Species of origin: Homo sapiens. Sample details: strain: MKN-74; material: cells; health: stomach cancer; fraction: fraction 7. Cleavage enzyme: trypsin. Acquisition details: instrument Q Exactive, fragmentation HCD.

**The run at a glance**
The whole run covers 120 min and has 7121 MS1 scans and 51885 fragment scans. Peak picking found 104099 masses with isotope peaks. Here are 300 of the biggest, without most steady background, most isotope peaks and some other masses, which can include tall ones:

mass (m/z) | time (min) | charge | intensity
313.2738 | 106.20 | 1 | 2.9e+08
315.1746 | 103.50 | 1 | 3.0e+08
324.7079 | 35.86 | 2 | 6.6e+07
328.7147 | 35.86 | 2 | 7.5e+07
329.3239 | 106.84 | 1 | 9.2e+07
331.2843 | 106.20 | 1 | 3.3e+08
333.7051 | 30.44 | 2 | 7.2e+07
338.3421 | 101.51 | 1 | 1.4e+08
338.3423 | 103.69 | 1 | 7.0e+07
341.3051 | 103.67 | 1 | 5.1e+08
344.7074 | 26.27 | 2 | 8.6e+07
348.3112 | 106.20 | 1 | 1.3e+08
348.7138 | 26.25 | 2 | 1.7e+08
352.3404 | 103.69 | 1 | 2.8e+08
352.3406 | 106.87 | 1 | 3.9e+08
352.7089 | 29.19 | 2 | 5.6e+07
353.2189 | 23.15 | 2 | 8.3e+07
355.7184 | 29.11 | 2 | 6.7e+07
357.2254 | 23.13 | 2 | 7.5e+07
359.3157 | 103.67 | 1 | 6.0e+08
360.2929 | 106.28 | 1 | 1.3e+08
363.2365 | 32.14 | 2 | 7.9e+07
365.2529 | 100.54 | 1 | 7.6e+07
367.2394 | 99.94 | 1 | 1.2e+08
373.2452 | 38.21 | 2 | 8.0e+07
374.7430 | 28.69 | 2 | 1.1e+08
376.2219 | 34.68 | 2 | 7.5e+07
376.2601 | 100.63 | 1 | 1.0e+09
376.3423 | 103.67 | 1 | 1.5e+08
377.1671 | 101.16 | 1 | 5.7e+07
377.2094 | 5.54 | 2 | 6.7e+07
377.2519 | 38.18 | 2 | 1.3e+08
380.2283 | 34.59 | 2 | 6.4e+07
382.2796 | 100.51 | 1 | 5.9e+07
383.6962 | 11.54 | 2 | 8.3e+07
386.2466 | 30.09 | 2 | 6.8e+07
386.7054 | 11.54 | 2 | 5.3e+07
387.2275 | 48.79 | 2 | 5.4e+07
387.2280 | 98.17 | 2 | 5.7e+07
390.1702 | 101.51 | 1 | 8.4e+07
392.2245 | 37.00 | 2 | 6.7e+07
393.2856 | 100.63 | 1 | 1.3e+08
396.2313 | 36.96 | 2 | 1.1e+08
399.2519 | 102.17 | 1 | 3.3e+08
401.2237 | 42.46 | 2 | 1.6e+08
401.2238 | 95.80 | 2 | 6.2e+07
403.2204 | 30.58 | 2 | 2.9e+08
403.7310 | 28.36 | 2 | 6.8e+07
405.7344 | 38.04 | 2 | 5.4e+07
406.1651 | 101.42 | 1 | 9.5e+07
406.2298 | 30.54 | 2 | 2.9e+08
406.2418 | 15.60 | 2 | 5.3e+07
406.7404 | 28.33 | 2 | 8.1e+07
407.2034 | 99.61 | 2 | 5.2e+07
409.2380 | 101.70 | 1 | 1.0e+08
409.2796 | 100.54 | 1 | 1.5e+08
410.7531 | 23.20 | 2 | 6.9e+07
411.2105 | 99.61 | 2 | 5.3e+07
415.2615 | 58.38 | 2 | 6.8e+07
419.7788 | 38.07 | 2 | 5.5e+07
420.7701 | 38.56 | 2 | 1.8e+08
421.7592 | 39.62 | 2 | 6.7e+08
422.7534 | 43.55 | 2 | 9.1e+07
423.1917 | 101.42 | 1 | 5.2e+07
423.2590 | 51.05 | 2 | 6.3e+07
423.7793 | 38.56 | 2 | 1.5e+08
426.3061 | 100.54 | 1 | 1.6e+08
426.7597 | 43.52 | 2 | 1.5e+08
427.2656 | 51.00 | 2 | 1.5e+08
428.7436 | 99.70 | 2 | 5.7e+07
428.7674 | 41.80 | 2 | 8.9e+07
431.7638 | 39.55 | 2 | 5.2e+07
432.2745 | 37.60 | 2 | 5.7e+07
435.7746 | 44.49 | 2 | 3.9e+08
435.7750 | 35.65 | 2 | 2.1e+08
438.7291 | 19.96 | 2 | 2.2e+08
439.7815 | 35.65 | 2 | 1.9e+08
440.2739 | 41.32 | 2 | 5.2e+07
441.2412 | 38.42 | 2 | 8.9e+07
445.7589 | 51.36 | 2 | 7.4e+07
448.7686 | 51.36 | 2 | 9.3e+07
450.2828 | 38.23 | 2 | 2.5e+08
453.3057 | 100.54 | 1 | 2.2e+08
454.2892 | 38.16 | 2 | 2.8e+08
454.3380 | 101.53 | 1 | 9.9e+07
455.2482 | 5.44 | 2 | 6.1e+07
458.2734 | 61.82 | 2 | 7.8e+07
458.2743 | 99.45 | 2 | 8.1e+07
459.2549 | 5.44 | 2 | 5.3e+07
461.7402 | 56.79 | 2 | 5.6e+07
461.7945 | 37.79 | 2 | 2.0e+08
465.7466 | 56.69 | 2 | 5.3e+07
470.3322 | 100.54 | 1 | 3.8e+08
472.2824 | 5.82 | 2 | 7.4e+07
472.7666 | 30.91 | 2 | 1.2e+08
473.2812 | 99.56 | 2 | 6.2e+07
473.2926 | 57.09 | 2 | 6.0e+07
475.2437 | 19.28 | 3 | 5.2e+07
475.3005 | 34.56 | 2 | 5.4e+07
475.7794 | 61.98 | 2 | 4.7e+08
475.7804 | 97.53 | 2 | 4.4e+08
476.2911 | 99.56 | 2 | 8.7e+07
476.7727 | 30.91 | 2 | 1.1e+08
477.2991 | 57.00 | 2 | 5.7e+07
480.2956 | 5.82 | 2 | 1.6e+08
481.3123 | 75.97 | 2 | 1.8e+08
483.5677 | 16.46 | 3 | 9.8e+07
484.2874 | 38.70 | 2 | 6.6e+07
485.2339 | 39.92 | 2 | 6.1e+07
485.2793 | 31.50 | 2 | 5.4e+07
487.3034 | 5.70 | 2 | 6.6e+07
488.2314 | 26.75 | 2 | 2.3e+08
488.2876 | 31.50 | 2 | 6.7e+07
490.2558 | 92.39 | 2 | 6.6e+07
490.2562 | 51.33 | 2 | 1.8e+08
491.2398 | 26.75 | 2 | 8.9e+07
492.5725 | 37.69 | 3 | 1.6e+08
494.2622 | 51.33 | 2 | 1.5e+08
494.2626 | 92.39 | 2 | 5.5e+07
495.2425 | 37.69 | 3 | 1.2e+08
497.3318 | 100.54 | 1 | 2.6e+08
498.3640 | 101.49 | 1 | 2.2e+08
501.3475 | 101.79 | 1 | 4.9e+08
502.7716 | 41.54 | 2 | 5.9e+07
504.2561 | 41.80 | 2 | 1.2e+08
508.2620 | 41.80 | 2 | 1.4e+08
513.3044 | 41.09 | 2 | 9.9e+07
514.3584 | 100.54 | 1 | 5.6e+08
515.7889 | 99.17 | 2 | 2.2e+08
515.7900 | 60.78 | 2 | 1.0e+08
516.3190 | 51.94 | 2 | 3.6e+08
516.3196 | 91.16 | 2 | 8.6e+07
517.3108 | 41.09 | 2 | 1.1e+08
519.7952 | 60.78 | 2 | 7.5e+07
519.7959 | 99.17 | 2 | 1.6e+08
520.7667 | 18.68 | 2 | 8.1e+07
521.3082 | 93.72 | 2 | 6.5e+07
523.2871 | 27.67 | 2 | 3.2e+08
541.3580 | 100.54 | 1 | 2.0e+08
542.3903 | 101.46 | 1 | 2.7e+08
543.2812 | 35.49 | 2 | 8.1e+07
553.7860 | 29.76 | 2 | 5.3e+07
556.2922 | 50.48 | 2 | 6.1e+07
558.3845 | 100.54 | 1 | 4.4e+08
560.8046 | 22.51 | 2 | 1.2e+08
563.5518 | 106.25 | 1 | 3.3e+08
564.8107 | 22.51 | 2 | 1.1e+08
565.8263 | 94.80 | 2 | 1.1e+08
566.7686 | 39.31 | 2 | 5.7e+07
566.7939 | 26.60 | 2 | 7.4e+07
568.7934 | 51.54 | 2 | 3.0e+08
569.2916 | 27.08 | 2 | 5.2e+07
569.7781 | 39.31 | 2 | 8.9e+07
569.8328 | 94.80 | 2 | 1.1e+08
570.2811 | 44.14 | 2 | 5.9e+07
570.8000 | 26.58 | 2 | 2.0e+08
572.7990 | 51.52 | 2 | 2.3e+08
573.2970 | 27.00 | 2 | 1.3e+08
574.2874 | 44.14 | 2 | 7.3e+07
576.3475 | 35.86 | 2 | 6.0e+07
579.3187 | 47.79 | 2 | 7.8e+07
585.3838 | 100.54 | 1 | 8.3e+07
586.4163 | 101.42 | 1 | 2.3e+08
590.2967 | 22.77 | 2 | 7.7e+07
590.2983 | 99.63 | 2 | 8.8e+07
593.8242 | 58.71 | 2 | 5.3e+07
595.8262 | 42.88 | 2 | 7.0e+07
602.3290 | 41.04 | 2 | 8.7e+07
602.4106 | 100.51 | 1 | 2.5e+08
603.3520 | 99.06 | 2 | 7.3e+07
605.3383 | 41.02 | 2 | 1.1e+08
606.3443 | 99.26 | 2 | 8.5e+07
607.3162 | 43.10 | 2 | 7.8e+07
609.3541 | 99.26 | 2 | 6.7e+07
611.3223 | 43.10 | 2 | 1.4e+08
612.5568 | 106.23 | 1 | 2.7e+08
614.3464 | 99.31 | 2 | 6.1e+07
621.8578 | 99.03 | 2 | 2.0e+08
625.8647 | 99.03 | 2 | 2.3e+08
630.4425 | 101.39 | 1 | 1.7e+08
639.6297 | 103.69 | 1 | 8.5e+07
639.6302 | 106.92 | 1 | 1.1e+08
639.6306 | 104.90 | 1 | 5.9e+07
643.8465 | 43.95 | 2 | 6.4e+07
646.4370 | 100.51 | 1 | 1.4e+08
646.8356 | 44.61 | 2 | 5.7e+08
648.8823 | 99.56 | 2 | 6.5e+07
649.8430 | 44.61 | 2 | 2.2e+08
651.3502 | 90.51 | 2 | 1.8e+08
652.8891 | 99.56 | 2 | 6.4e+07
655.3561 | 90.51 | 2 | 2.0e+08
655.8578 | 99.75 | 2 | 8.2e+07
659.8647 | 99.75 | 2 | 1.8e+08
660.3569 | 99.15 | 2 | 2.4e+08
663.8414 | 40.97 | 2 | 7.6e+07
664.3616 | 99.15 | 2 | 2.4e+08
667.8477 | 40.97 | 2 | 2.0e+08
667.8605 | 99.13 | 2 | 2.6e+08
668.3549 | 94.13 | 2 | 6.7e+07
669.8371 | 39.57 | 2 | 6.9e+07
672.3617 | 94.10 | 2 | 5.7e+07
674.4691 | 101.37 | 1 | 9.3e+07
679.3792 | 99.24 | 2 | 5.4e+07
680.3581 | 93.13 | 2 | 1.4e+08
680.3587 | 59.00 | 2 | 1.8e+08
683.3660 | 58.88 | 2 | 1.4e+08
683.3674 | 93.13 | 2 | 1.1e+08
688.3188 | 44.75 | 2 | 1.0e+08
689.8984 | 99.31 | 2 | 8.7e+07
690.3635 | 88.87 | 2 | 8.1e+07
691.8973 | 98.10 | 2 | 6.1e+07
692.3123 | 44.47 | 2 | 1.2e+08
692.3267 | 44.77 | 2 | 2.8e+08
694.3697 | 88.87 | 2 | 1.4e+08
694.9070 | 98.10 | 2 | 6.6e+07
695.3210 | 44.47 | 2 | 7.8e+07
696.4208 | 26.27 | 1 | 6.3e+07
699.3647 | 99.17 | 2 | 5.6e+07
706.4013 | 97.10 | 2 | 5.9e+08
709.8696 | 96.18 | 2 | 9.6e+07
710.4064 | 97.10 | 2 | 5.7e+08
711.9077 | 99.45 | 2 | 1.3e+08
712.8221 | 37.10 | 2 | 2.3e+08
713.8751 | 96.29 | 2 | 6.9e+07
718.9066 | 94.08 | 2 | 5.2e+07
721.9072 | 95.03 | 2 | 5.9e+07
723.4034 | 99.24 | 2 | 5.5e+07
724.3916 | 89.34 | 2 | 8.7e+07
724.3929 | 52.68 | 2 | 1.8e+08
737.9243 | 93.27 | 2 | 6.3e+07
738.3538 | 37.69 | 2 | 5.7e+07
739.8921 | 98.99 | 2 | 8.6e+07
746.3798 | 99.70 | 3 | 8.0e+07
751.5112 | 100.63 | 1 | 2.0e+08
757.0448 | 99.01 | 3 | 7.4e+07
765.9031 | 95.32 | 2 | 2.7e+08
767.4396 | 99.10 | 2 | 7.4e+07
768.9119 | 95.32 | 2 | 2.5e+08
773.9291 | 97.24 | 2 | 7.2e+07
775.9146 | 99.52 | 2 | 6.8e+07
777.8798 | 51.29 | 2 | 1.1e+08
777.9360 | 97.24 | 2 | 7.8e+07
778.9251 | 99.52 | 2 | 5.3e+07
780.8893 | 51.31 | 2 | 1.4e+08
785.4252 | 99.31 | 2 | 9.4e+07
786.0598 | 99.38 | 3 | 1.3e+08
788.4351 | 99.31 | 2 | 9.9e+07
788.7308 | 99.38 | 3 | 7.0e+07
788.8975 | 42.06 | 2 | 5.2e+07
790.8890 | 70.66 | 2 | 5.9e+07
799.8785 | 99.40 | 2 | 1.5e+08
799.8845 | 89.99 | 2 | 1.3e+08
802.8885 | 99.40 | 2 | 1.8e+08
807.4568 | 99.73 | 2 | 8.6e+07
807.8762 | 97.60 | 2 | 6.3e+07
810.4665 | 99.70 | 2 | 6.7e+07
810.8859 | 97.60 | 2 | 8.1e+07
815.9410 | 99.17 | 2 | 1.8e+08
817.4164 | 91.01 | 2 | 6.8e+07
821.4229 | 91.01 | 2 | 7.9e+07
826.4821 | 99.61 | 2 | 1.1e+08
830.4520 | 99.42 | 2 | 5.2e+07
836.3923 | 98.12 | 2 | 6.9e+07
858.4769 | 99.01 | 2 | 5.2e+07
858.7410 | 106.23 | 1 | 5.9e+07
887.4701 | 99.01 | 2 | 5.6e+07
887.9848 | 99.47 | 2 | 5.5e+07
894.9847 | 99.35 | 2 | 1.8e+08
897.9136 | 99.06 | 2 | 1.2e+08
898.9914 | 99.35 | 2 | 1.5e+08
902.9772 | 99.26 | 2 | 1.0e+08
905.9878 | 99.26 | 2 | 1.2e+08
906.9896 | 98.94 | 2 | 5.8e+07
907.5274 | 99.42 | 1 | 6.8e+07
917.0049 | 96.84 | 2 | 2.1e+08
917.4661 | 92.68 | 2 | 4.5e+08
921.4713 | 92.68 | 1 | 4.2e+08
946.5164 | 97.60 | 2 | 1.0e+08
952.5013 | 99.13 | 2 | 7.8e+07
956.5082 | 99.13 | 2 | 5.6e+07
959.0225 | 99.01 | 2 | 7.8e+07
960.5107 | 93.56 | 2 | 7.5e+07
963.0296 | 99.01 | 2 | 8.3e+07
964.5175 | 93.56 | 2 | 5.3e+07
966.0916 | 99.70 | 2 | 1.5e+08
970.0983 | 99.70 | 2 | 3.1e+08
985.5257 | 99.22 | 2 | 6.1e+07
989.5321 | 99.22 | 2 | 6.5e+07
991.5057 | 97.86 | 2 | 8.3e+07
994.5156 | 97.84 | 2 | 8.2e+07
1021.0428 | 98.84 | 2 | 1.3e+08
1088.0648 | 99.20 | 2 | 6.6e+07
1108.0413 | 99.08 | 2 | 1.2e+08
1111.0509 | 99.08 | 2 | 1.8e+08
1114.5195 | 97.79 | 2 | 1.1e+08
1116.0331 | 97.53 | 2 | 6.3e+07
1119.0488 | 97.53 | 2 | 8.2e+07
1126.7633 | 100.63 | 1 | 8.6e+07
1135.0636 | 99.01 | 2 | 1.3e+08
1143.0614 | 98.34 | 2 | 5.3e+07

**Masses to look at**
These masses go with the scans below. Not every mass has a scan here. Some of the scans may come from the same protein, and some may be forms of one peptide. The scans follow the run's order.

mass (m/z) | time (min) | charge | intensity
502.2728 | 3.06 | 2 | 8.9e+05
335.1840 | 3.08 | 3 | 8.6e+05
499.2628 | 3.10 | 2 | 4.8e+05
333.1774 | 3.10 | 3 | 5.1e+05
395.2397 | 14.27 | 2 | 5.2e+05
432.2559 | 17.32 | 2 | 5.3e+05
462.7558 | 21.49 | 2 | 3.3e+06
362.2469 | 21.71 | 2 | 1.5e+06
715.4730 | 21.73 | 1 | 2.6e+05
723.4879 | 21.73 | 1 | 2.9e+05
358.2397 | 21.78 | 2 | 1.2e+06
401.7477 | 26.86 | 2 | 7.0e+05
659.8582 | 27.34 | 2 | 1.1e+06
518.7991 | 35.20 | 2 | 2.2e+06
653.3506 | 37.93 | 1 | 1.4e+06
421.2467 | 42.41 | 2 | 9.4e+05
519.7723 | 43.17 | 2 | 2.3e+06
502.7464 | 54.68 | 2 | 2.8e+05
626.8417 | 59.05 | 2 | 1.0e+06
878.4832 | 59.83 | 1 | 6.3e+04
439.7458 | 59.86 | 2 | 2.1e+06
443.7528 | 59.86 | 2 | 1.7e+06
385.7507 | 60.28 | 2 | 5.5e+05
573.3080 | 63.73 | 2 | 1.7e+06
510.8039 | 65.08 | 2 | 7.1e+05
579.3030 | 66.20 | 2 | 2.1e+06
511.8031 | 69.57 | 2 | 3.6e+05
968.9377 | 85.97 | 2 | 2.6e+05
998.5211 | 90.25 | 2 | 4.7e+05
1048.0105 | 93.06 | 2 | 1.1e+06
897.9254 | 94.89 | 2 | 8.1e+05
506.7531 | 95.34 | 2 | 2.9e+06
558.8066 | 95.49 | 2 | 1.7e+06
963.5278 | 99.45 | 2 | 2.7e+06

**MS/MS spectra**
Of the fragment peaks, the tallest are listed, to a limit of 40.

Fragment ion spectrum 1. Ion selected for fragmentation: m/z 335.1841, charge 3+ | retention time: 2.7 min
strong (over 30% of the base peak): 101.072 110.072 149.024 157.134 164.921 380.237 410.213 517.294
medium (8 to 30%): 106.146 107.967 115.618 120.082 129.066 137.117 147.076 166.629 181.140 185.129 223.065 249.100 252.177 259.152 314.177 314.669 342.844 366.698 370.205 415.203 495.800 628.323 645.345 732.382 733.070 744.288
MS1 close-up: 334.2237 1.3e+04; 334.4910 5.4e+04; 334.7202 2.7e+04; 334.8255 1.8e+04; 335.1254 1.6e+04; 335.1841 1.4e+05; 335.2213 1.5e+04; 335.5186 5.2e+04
Matched peaks:
Q immonium	101.07
H immonium	110.07
a2	157.13
y1	181.14
b2	185.13
y2	252.18
y4++	259.15
y5-NH3++	314.67
y6++	366.70
y3	380.24
y7++	410.21
y4	517.29
y5-NH3	628.32
y6	732.38
Putative peptide: ALSSQHQAR[+6.0201]
Confidence: very high, 99%

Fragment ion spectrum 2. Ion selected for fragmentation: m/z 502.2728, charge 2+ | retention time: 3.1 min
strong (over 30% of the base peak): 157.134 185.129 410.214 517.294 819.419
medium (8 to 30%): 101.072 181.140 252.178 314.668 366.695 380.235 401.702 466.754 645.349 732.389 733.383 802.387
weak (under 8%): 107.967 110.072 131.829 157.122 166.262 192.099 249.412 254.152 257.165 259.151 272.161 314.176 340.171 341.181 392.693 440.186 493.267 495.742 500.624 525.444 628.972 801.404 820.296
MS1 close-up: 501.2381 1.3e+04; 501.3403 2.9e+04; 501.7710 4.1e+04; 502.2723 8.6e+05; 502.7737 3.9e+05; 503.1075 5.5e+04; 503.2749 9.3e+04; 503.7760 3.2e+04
The same neutral mass as scan 1, at another charge and at about the same time. Recurring here: that scan's y1, y2, y3, y4, y4++, y6, y6++ and y7++.
Matched peaks:
Q immonium	101.07
H immonium	110.07
a2	157.13
y1	181.14
b2	185.13
y2	252.18
b3-H2O	254.15
y4++	259.15
b3	272.16
y5-NH3++	314.67
b4-H2O	341.18
y6++	366.70
y3	380.24
y7-NH3++	401.70
y7++	410.21
int(SSQH)	440.19
y8++	466.75
precursor-H2O++	493.27
y4	517.29
y5	645.35
y6	732.39
y7-H2O	801.40
y7-NH3	802.39
y7	819.42
Putative peptide: ALSSQHQAR[+6.0201]
Confidence: very high, 99%

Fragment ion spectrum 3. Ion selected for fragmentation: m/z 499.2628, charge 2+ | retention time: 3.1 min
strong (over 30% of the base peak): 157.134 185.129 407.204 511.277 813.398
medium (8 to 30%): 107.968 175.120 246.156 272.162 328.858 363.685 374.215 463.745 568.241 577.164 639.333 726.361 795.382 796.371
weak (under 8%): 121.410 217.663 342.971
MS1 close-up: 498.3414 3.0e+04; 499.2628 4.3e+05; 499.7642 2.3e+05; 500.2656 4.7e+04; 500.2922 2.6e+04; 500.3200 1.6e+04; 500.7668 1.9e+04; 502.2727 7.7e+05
Relative to scan 1, the neutral mass is about 6.02 Da lighter. The peaks in common include that scan's b2. Moved by the same mass: scan 1's y1 to 175.12, y2 to 246.16, y3 to 374.22, y4 to 511.28, y6 to 726.36.
Matched peaks:
a2	157.13
y1	175.12
b2	185.13
y2	246.16
b3	272.16
y6++	363.69
y3	374.22
y7++	407.20
y8++	463.75
y4	511.28
y5	639.33
y6	726.36
y7-H2O	795.38
y7-NH3	796.37
y7	813.40
Putative peptide: ALSSQHQAR
Confidence: very high, 99%

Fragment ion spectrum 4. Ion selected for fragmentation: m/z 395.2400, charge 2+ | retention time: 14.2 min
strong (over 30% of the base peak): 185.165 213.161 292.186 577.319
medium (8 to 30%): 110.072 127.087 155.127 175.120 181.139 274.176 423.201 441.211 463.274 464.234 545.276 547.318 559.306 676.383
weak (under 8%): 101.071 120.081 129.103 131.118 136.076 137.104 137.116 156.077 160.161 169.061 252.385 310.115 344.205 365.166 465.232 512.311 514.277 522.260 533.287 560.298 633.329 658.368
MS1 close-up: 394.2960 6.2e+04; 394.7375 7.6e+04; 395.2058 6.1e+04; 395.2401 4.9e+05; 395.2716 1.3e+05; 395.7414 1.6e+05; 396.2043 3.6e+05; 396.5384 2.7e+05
Matched peaks:
H immonium	110.07
y1-H2O	137.12
y1	155.13
a2	185.17
b2	213.16
y2-H2O	274.18
y2	292.19
int(GDH)	310.12
int(IGDH)	423.20
y4	464.23
y5-H2O	559.31
y5-NH3	560.30
y5	577.32
y6	676.38
Putative peptide: LVIGDHK[+8.0142]
Confidence: very high, 99%

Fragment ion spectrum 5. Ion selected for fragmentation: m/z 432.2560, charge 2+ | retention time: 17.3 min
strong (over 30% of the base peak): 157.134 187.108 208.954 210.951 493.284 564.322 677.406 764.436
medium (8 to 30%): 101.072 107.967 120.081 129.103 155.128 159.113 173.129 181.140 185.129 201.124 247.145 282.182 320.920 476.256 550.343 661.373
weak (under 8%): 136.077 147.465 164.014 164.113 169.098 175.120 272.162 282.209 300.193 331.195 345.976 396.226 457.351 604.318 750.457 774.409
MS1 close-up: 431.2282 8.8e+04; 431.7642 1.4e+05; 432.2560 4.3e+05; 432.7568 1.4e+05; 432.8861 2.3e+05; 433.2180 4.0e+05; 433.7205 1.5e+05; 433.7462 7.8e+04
Matched peaks:
Q immonium	101.07
int(IA-CO)	157.13
a2	159.11
y1-NH3	164.11
b2-H2O	169.10
int(SI-CO)	173.13
y1	181.14
int(IA)	185.13
b2	187.11
int(SI)	201.12
y4++	247.15
int(SIA)	272.16
b3-H2O	282.18
b3	300.19
y3	396.23
y4-NH3	476.26
y4	493.28
y5	564.32
y6	677.41
y7	764.44
Putative peptide: VSIAPSQR[+6.0201]
Confidence: very high, 99%

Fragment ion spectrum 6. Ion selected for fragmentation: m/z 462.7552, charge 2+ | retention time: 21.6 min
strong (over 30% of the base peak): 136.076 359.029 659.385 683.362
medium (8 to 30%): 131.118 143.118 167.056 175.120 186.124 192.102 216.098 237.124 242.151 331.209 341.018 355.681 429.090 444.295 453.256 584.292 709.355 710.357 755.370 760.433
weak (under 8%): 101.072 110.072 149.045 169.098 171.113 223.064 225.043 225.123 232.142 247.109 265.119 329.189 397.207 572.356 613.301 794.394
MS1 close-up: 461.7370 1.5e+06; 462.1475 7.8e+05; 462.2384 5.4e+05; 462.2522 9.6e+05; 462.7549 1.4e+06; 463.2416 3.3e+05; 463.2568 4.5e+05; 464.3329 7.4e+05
Matched peaks:
Q immonium	101.07
Y immonium	136.08
y1	175.12
y2	232.14
a2	237.12
b2-H2O	247.11
b2	265.12
y3	331.21
y4	444.30
y5	572.36
y6	659.39
y7	760.43
Putative peptide: YTSQIVGR via the M+1 peak
Confidence: high, 90%

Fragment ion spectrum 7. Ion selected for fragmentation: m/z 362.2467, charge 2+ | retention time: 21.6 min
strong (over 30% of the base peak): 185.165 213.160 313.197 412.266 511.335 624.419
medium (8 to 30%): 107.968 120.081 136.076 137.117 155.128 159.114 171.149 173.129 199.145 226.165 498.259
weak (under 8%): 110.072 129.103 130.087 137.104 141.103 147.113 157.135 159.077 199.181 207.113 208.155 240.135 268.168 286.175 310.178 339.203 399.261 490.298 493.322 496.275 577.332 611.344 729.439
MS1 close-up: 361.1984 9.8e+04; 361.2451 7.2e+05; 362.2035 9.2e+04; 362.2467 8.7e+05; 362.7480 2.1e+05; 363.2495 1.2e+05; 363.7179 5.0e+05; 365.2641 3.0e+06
Matched peaks:
y1-H2O	137.12
y1	155.13
int(SA)	159.08
int(VV-CO)	171.15
a2	185.17
int(VV)	199.15
y2-H2O	208.16
b2	213.16
y2	226.17
int(VVS-H2O)	268.17
int(VVS)	286.18
y3	313.20
int(LVVS)	399.26
y4	412.27
y5-H2O	493.32
y5	511.34
y6	624.42
Putative peptide: VLVVSAK[+8.0142]
Confidence: very high, 99%

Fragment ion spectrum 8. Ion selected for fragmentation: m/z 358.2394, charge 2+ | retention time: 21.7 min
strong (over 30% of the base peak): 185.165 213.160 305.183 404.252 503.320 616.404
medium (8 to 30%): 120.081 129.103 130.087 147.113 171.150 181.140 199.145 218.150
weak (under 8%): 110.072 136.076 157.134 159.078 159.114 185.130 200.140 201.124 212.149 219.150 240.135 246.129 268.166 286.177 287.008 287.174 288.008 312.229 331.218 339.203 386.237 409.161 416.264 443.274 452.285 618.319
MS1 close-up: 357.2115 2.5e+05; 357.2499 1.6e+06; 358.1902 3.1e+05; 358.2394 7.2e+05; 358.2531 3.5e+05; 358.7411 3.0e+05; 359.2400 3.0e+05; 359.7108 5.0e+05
Relative to scan 7, this peptide measures about 8.01 Da lighter. Shared peaks include scan 7's b2. Moved by the same mass: scan 7's y1 to 147.11, y2 to 218.15, y3 to 305.18, y4 to 404.25, y5 to 503.32.
Matched peaks:
y1-H2O	129.10
y1-NH3	130.09
y1	147.11
int(SA)	159.08
int(VV-CO)	171.15
a2	185.17
int(VV)	199.15
y2-H2O	200.14
y2-NH3	201.12
b2	213.16
y2	218.15
int(VVS-H2O)	268.17
int(VVS)	286.18
y3-H2O	287.17
y3	305.18
b3	312.23
y4-H2O	386.24
y4	404.25
y5	503.32
y6	616.40
Putative peptide: VLVVSAK
Confidence: very high, 99%

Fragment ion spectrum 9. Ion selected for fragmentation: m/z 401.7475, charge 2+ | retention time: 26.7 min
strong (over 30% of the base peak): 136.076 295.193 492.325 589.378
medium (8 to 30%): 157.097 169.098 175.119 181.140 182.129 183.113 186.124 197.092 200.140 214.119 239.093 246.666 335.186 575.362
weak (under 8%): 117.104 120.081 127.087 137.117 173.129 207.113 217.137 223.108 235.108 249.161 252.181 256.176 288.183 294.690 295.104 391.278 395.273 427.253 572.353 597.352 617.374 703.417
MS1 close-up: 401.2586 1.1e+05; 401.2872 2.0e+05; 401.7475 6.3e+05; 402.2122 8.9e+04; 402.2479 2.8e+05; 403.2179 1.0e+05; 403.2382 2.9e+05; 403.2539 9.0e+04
Matched peaks:
y1	181.14
a2	186.12
b2-NH3	197.09
b2	214.12
y4++	246.67
y5++	295.19
y3	395.27
y4	492.33
y5-NH3	572.35
y5	589.38
y6	703.42
Putative peptide: VNPPTLR[+6.0201]
Confidence: very high, 99%

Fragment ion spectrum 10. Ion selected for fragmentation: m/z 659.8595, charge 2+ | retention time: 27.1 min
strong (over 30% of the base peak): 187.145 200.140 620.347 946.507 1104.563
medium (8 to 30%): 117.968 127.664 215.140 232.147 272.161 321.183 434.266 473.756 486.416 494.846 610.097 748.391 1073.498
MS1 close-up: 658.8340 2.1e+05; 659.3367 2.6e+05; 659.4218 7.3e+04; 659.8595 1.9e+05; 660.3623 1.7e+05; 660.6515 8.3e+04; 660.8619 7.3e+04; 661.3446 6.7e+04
Matched peaks:
a2	187.15
b2	215.14
b3	272.16
y9++	473.76
y6	620.35
y9	946.51
Putative peptide: TLGTPTQPGSTPR[+6.0201]
Confidence: high, 90%

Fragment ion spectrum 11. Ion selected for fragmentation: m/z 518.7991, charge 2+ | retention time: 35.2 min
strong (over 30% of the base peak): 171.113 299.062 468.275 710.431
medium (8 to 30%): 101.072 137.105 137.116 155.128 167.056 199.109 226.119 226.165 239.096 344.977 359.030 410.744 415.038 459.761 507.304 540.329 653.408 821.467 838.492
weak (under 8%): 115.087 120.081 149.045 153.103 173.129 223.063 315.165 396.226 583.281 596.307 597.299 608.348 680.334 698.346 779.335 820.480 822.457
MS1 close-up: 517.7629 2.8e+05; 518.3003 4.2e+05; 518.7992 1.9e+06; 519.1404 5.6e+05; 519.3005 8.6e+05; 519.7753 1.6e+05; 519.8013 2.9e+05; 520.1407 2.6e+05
Matched peaks:
Q immonium	101.07
y1-H2O	137.12
y1	155.13
a2	171.11
b2	199.11
int(PQ)	226.12
y2	226.17
int(LSN)	315.17
int(PQGL)	396.23
y8-H2O++	410.74
y9-NH3++	459.76
y9++	468.28
y5	540.33
int(PQGLSN)	597.30
y6	653.41
b7-H2O	680.33
b7	698.35
y7	710.43
y8-H2O	820.48
y8-NH3	821.47
y8	838.49
Putative peptide: TPQGLSNLAK[+8.0142]
Confidence: very high, 99%

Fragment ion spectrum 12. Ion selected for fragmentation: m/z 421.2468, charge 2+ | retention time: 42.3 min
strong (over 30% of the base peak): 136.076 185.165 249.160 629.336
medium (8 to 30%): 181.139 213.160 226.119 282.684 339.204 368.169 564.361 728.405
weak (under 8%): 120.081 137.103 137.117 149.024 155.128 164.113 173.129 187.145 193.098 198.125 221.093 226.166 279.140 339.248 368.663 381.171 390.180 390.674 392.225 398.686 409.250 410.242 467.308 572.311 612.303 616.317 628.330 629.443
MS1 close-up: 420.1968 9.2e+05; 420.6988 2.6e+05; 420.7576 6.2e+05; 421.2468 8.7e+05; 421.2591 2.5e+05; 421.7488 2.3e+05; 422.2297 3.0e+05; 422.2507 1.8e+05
Matched peaks:
Y immonium	136.08
y1-NH3	164.11
y1	181.14
a2	185.17
int(GY-CO)	193.10
b2	213.16
int(GY)	221.09
y2-NH3	279.14
y3-NH3	392.23
y3	409.25
y4	572.31
y5	629.34
y6	728.41
Putative peptide: LVGYLDR[+6.0201]
Confidence: very high, 99%

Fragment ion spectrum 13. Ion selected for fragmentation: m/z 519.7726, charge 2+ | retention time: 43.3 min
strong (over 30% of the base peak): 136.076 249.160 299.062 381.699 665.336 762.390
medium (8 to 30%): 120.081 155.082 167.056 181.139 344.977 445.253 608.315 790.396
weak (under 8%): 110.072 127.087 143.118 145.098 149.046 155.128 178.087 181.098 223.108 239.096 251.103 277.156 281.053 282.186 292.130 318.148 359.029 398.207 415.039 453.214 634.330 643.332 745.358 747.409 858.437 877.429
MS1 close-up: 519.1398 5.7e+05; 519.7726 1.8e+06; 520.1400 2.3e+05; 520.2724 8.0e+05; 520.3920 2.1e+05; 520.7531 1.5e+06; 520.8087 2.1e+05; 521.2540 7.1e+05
Matched peaks:
int(PG-CO)	127.09
Y immonium	136.08
int(PG)	155.08
y1	181.14
a2	249.16
b2	277.16
y2	282.19
int(YPG)	318.15
y6++	381.70
y3	445.25
y4	608.32
y5	665.34
y6-NH3	745.36
y6	762.39
Putative peptide: LYPGYYTR[+6.0201]
Confidence: very high, 99%

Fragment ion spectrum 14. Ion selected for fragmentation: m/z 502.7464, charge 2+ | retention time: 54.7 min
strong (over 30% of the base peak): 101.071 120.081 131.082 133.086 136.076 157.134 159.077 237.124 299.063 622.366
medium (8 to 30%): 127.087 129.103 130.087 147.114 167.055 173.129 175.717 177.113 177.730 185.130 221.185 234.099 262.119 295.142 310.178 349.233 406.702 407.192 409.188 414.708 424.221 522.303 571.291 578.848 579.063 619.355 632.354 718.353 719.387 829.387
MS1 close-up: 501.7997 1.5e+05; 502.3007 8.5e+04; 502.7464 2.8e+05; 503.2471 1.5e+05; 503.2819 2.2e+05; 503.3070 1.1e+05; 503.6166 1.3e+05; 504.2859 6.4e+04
Matched peaks:
Q immonium	101.07
F immonium	120.08
y1-H2O	129.10
y1-NH3	130.09
a2	131.08
Y immonium	136.08
y1	147.11
b2	159.08
y2	310.18
y3-NH3	407.19
int(FFN)	409.19
y3	424.22
y4	571.29
y5	718.35
y6-NH3	829.39
Putative peptide: SAQFFNYK
Confidence: very high, 99%

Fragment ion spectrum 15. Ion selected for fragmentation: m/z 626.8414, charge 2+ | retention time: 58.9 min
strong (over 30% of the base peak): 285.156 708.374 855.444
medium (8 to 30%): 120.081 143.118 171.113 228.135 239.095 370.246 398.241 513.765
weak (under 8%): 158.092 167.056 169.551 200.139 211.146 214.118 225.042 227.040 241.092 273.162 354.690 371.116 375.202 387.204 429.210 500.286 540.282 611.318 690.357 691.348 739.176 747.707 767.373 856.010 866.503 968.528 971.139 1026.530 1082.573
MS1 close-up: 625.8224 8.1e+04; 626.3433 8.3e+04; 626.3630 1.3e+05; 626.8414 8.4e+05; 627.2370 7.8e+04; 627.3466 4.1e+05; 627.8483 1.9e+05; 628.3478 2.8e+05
Matched peaks:
F immonium	120.08
a2	143.12
b2	171.11
int(NL-CO)	200.14
int(VN)	214.12
int(NL)	228.14
b3	285.16
y7++	354.69
a4	370.25
int(NLF)	375.20
b4	398.24
y5	540.28
y6	611.32
y7-NH3	691.35
y7	708.37
y8	855.44
y9	968.53
y10	1082.57
Putative peptide: AVNLFPAGTNSR[+6.0201]
Confidence: very high, 99%

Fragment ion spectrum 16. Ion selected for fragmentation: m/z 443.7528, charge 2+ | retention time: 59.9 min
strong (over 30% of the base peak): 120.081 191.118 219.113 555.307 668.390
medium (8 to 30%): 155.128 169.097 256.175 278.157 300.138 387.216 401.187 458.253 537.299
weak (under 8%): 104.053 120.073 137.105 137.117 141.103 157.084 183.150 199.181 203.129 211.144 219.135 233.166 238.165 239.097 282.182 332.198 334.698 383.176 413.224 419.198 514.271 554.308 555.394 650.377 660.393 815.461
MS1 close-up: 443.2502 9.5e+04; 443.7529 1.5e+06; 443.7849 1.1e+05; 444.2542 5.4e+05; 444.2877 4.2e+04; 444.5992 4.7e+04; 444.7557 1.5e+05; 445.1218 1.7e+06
Matched peaks:
M immonium	104.05
F immonium	120.08
y1-H2O	137.12
int(PA-CO)	141.10
y1	155.13
int(PA)	169.10
int(LP-CO)	183.15
a2	191.12
int(LP)	211.14
b2	219.11
y2-H2O	238.17
y2	256.18
y5++	278.16
int(LPA)	282.18
int(PAM)	300.14
b3	332.20
y6++	334.70
y3	387.22
int(PAMT)	401.19
int(LPAM)	413.22
y4	458.25
y5-H2O	537.30
y5	555.31
y6-H2O	650.38
y6	668.39
y7	815.46
Putative peptide: AFLPAMTK[+8.0142]
Confidence: very high, 99%

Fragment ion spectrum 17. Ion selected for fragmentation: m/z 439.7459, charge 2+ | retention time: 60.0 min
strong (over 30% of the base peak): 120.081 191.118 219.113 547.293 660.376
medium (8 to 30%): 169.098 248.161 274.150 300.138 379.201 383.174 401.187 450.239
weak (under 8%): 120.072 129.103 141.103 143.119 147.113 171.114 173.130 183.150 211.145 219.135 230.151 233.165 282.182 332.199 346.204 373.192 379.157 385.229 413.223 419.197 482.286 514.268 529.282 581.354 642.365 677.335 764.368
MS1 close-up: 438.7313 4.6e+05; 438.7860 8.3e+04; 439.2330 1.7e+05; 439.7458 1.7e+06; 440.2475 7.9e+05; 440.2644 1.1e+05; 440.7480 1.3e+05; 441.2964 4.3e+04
Compared with scan 16, the neutral mass is about 8.01 Da lighter. Shared peaks include scan 16's b2 and b3. Shifted by that mass: that scan's y1 to 147.11, y2 to 248.16, y3 to 379.20, y4 to 450.24, y5 to 547.29.
Matched peaks:
F immonium	120.08
y1-H2O	129.10
int(PA-CO)	141.10
y1	147.11
int(PA)	169.10
int(LP-CO)	183.15
a2	191.12
int(LP)	211.15
b2	219.11
y2-H2O	230.15
y2	248.16
y5++	274.15
int(LPA)	282.18
int(PAM)	300.14
b3	332.20
y3	379.20
int(PAMT)	401.19
int(LPAM)	413.22
y4	450.24
y5-H2O	529.28
y5	547.29
y6-H2O	642.37
y6	660.38
Putative peptide: AFLPAMTK
Confidence: very high, 99%

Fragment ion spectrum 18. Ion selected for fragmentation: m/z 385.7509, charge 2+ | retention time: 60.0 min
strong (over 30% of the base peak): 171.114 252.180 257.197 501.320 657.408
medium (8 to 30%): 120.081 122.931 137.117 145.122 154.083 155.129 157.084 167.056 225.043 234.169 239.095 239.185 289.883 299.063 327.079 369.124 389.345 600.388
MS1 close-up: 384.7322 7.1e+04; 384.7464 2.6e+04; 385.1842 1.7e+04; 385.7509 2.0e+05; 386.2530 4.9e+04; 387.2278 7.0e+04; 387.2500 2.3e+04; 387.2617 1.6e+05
Matched peaks:
b2	171.11
y2	252.18
y4	501.32
y5	600.39
y6	657.41
Putative peptide: LGVK[+6.0201]DAR[+6.0201]
Confidence: very high, 99%

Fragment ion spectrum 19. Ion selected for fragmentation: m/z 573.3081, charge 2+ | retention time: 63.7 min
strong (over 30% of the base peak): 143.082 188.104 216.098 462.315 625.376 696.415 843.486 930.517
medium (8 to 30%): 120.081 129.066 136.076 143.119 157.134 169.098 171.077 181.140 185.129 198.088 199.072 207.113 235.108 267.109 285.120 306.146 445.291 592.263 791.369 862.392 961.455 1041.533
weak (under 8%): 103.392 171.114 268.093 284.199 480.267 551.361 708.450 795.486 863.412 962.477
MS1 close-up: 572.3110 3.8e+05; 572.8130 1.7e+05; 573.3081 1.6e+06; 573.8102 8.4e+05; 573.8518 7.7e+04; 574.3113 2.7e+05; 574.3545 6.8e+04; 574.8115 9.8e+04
Matched peaks:
F immonium	120.08
Y immonium	136.08
int(AI-CO)	157.13
int(PA)	169.10
y1	181.14
int(AI)	185.13
a2	188.10
b2-H2O	198.09
b2-NH3	199.07
int(SF-CO)	207.11
b2	216.10
int(SF)	235.11
b3-H2O	285.12
int(SFA)	306.15
y4-NH3	445.29
y4	462.32
y5	625.38
y6	696.42
y7	843.49
y8	930.52
Putative peptide: NTSFAYPAIR[+6.0201]
Confidence: very high, 99%

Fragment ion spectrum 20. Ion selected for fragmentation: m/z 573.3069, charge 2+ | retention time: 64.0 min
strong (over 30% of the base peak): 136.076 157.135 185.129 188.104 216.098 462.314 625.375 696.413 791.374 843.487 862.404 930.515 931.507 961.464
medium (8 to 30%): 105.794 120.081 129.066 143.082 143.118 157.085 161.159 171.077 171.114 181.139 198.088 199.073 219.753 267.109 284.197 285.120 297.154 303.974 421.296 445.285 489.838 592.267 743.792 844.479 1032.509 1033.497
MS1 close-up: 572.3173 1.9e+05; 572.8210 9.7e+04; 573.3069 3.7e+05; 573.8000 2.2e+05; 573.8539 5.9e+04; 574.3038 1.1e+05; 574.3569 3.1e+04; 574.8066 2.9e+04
The same precursor as scan 19 and at about the same time. The peaks in common include that scan's b2, y1, y4, y5, y6, y7 and y8.
Matched peaks:
F immonium	120.08
Y immonium	136.08
int(AI-CO)	157.14
y1	181.14
int(AI)	185.13
a2	188.10
b2-H2O	198.09
b2-NH3	199.07
b2	216.10
b3-H2O	285.12
y4-NH3	445.29
y4	462.31
y5	625.38
y6	696.41
y7	843.49
y8	930.52
Putative peptide: NTSFAYPAIR[+6.0201]
Confidence: very high, 99%

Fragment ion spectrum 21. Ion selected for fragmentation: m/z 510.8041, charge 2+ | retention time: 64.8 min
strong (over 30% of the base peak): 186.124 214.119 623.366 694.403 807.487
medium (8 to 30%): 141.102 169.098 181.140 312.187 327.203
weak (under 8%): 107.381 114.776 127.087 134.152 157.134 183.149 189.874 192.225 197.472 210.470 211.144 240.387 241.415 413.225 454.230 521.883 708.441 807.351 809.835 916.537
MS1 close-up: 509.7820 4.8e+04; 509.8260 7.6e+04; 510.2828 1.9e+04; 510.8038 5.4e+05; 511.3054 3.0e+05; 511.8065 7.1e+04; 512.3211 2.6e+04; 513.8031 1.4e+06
Matched peaks:
int(AP-CO)	141.10
int(AP)	169.10
y1	181.14
int(PL-CO)	183.15
a2	186.12
int(PL)	211.14
b2	214.12
y5++	312.19
b3	327.20
y3	413.23
y5	623.37
y6	694.40
y7	807.49
Putative peptide: NVIAPLMTR[+6.0201]
Confidence: very high, 99%

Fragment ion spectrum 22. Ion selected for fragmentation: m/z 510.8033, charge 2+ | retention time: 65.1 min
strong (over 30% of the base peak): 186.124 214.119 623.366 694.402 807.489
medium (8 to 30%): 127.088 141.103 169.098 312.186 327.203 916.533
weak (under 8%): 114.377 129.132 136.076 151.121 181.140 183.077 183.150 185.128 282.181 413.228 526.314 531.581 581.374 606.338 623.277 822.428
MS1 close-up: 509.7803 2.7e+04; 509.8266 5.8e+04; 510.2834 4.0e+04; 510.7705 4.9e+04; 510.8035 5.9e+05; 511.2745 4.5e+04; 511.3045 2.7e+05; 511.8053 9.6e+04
Same precursor as scan 21 and at about the same time. Recurring here: scan 21's b2, b3, y1, y3, y5, y5++, y6 and y7.
Matched peaks:
int(AP-CO)	141.10
int(AP)	169.10
y1	181.14
int(IA)	185.13
a2	186.12
b2	214.12
int(IAP)	282.18
y5++	312.19
b3	327.20
y3	413.23
y4	526.31
y5-NH3	606.34
y5	623.37
y6	694.40
y7	807.49
Putative peptide: NVIAPLMTR[+6.0201]
Confidence: very high, 99%

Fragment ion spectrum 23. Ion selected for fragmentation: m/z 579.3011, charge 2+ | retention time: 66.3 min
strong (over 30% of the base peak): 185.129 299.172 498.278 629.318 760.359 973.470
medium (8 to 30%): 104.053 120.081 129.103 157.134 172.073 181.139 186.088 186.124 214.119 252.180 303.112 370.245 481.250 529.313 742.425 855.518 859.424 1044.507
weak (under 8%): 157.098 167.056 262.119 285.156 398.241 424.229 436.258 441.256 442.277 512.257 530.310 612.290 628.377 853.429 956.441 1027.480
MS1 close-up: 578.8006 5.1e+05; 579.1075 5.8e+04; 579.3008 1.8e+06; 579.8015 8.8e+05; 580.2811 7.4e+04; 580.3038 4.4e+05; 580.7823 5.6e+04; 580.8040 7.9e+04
Matched peaks:
M immonium	104.05
a2	157.13
y1	181.14
b2	185.13
int(AN)	186.09
int(NV-CO)	186.12
int(NV)	214.12
int(ANV)	285.16
b3	299.17
a4	370.25
b4	398.24
y3-NH3	424.23
y3	441.26
y4-NH3	481.25
y4	498.28
b5-NH3	512.26
y5-NH3	612.29
y5	629.32
y6	760.36
y7	859.42
y8-NH3	956.44
y8	973.47
y9-NH3	1027.48
y9	1044.51
Putative peptide: LANVMMGPYR[+6.0201]
Confidence: very high, 99%

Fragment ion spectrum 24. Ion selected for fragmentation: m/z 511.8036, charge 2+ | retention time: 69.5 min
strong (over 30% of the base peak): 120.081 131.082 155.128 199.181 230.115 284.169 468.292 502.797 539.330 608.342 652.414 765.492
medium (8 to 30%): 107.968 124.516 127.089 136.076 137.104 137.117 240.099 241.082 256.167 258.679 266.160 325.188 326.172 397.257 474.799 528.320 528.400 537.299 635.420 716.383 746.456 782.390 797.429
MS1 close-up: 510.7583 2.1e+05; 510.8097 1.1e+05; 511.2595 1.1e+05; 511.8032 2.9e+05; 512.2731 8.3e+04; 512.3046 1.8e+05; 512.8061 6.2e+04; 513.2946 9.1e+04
Matched peaks:
y1-H2O	137.12
y1	155.13
a2	230.12
b2-H2O	240.10
b2-NH3	241.08
int(LAA)	256.17
y2-H2O	266.16
y2	284.17
y3	397.26
y4	468.29
precursor-H2O++	502.80
b5-H2O	537.30
y5	539.33
b6-H2O	608.34
y6	652.41
y7	765.49
Putative peptide: QEILAALEK[+8.0142]
Confidence: very high, 99%

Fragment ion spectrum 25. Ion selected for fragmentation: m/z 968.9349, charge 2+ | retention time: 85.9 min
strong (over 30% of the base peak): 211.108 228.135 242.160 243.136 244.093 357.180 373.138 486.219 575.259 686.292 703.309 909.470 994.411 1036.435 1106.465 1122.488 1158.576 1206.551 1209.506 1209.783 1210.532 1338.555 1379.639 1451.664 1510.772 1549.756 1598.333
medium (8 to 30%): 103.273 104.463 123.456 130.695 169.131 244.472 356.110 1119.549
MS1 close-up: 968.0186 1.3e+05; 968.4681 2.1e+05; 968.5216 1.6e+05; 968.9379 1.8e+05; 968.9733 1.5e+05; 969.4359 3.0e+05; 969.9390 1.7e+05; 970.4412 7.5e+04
Matched peaks:
b2-NH3	211.11
b2	228.14
y2	242.16
int(EL)	243.14
int(NE)	244.09
b3	357.18
int(NEE)	373.14
b4	486.22
y5	575.26
y6-NH3	686.29
y6	703.31
y9	1122.49
y10	1209.51
y11	1338.56
y12	1451.66
Putative peptide: INEELESQYQQSMDSK[+8.0142]
Confidence: high, 90%

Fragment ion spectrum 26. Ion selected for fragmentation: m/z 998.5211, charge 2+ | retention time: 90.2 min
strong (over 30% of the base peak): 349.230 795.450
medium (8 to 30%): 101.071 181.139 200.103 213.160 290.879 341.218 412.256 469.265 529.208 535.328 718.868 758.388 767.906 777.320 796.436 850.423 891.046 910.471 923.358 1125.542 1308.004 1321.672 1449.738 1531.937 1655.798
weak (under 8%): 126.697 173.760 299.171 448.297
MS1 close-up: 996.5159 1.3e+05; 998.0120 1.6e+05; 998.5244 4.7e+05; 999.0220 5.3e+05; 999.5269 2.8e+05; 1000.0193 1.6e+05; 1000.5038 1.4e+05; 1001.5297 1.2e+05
Matched peaks:
Q immonium	101.07
y1	181.14
int(QA)	200.10
b2	213.16
int(VQA)	299.17
b3	341.22
y3	349.23
b4	412.26
y4	448.30
y5	535.33
b7	758.39
y7	795.45
y8	910.47
y13-CH4SO	1449.74
y15	1655.80
Putative peptide: LVQAAQM[+15.9949]LQSDPYSVPAR[+6.0201]
Confidence: very high, 99%

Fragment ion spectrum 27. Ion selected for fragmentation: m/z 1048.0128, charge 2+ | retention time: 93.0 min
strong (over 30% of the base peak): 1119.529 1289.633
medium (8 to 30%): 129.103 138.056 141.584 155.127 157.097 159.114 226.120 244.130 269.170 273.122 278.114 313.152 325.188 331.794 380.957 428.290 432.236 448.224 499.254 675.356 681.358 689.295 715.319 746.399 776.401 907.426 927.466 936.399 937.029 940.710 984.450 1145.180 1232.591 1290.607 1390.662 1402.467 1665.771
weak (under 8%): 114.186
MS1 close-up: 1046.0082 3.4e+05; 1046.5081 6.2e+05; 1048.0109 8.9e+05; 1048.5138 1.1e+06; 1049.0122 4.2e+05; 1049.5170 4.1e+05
Matched peaks:
a2	129.10
y1	155.13
b2	157.10
b3-H2O	226.12
b3	244.13
y2	269.17
int(YN)	278.11
b4-H2O	325.19
y3	432.24
b6-H2O	499.25
y6	675.36
y7	776.40
y8	907.43
y10	1119.53
y11	1232.59
y12	1289.63
y13	1390.66
y16	1665.77
Putative peptide: GVSVSSSTTGLPDMTGSVYNK[+8.0142]
Confidence: very high, 99%

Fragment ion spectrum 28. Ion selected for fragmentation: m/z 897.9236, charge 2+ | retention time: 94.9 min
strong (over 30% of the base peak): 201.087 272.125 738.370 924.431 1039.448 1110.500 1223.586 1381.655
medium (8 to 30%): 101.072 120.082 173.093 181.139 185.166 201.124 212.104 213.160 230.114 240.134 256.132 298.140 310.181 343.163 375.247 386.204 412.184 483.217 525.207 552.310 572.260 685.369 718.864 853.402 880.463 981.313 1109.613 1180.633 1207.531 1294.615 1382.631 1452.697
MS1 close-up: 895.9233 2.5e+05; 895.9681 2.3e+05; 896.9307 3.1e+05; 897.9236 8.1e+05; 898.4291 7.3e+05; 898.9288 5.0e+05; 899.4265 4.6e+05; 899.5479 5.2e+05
Matched peaks:
a2	173.09
y1	181.14
b2	201.09
int(AAS-H2O)	212.10
int(AAS)	230.11
b3	272.13
y2	310.18
b4	343.16
b6-H2O	483.22
y4	552.31
b7	572.26
y6	738.37
y7	853.40
y8	924.43
y9	1039.45
y10	1110.50
y11	1223.59
y12	1294.62
y13	1381.66
y14	1452.70
Putative peptide: AEAAASALADADADLEER[+6.0201]
Confidence: very high, 99%

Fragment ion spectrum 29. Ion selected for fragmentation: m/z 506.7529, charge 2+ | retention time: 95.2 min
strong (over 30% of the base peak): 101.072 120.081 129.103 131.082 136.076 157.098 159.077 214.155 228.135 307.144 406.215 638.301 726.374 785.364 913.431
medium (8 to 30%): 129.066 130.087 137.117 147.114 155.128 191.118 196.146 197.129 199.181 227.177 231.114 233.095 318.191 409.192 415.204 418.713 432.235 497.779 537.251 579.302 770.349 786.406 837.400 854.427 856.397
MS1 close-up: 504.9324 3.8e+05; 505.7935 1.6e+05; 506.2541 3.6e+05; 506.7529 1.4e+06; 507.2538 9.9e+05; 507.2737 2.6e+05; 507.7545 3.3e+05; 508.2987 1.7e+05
Compared with scan 14, this peptide measures about 8.01 Da heavier. The peaks in common include that scan's b2. Shifted by that mass: that scan's y1 to 155.13, y2 to 318.19, y3 to 432.24, y4 to 579.30, y5 to 726.37.
Matched peaks:
Q immonium	101.07
F immonium	120.08
a2	131.08
Y immonium	136.08
y1-H2O	137.12
y1	155.13
b2	159.08
y2	318.19
int(FFN)	409.19
y3-NH3	415.20
y3	432.24
int(QFFN)	537.25
y4	579.30
y5	726.37
y6-NH3	837.40
y6	854.43
Putative peptide: SAQFFNYK[+8.0142]
Confidence: very high, 99%

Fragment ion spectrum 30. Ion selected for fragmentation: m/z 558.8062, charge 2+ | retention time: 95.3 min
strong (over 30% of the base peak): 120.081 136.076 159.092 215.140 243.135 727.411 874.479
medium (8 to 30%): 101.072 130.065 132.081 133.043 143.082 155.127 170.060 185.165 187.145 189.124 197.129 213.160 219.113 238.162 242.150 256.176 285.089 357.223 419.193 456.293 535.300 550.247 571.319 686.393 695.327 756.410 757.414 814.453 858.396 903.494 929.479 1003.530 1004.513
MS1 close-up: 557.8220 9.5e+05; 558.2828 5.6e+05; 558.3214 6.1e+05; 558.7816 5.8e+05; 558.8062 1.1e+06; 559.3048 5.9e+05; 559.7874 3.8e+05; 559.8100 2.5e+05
Matched peaks:
F immonium	120.08
y1	155.13
a2	215.14
y2-H2O	238.16
b2	243.14
y2	256.18
y3	357.22
int(FGVD)	419.19
y4	456.29
y5	571.32
y7	727.41
y8	874.48
y9	1003.53
Putative peptide: IEFGVDVTTK[+8.0142]
Confidence: very high, 99%

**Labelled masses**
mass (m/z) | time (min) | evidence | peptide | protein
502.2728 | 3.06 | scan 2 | ALSSQHQAR[+6.0201] | HSPA5
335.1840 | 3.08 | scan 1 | ALSSQHQAR[+6.0201] | HSPA5
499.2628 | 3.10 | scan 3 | ALSSQHQAR | HSPA5
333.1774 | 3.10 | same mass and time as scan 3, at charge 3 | ALSSQHQAR | HSPA5
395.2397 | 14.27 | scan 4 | LVIGDHK[+8.0142] | SMAP
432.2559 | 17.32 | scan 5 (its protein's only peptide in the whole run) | VSIAPSQR[+6.0201] | PRPF3 (rests on one peptide)
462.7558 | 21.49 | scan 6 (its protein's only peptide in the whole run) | YTSQIVGR via the M+1 peak | COPS3 (rests on one peptide)
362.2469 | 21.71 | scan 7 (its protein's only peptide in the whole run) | VLVVSAK[+8.0142] | BOLA2 (rests on one peptide)
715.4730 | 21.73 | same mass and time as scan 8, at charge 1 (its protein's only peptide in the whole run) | VLVVSAK | BOLA2 (rests on one peptide)
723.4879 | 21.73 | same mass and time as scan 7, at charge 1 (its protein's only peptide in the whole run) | VLVVSAK[+8.0142] | BOLA2 (rests on one peptide)
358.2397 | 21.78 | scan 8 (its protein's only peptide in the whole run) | VLVVSAK | BOLA2 (rests on one peptide)
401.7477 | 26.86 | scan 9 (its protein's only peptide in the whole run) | VNPPTLR[+6.0201] | INF2 (rests on one peptide)
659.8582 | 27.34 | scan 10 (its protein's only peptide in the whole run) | TLGTPTQPGSTPR[+6.0201] | NUP35 (rests on one peptide)
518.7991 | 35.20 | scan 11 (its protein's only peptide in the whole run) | TPQGLSNLAK[+8.0142] | TP53RK (rests on one peptide)
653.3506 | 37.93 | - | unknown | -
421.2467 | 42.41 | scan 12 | LVGYLDR[+6.0201] | PSAP
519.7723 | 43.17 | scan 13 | LYPGYYTR[+6.0201] | PLOD1
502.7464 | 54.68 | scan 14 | SAQFFNYK | PLOD1
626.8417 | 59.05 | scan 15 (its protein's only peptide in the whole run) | AVNLFPAGTNSR[+6.0201] | DNAJC2 (rests on one peptide)
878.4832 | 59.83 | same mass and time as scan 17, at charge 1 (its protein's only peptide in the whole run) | AFLPAMTK | HSD17B11 (rests on one peptide)
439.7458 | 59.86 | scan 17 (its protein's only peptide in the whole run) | AFLPAMTK | HSD17B11 (rests on one peptide)
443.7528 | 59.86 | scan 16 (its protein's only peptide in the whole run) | AFLPAMTK[+8.0142] | HSD17B11 (rests on one peptide)
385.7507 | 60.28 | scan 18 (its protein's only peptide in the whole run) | LGVK[+6.0201]DAR[+6.0201] | POLDIP3 (rests on one peptide)
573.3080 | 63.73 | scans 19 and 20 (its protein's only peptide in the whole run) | NTSFAYPAIR[+6.0201] | DAP3 (rests on one peptide)
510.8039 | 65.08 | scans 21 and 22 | NVIAPLMTR[+6.0201] | PLOD1
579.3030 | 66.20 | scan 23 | LANVMMGPYR[+6.0201] | VCL
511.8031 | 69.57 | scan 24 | QEILAALEK[+8.0142] | PSAP
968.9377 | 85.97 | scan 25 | INEELESQYQQSMDSK[+8.0142] | SMAP
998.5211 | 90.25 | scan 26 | LVQAAQM[+15.9949]LQSDPYSVPAR[+6.0201] | VCL
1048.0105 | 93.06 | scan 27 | GVSVSSSTTGLPDMTGSVYNK[+8.0142] | UBAP2
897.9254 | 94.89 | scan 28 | AEAAASALADADADLEER[+6.0201] | CHMP2A
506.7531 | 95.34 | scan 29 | SAQFFNYK[+8.0142] | PLOD1
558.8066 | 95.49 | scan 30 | IEFGVDVTTK[+8.0142] | PAICS
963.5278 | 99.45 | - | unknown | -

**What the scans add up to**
- Scans 4 and 25: 2 peptides of Small acidic protein (SMAP, O00193). These scans cover residues 56-62 and 76-91 of its 183 residues.
- Scans 12 and 24: 2 peptides of Prosaposin (PSAP, P07602). These scans cover residues 415-421 and 430-438 of its 524 residues.
- Scans 13, 14, 21, 22 and 29: 3 peptides of Procollagen-lysine,2-oxoglutarate 5-dioxygenase 1 (PLOD1, Q02809). These scans cover residues 47-54, 402-410 and 627-634 of its 727 residues.
- Scans 23 and 26: 2 peptides of Vinculin (VCL, P18206). These scans cover residues 88-105 and 529-538 of its 1134 residues.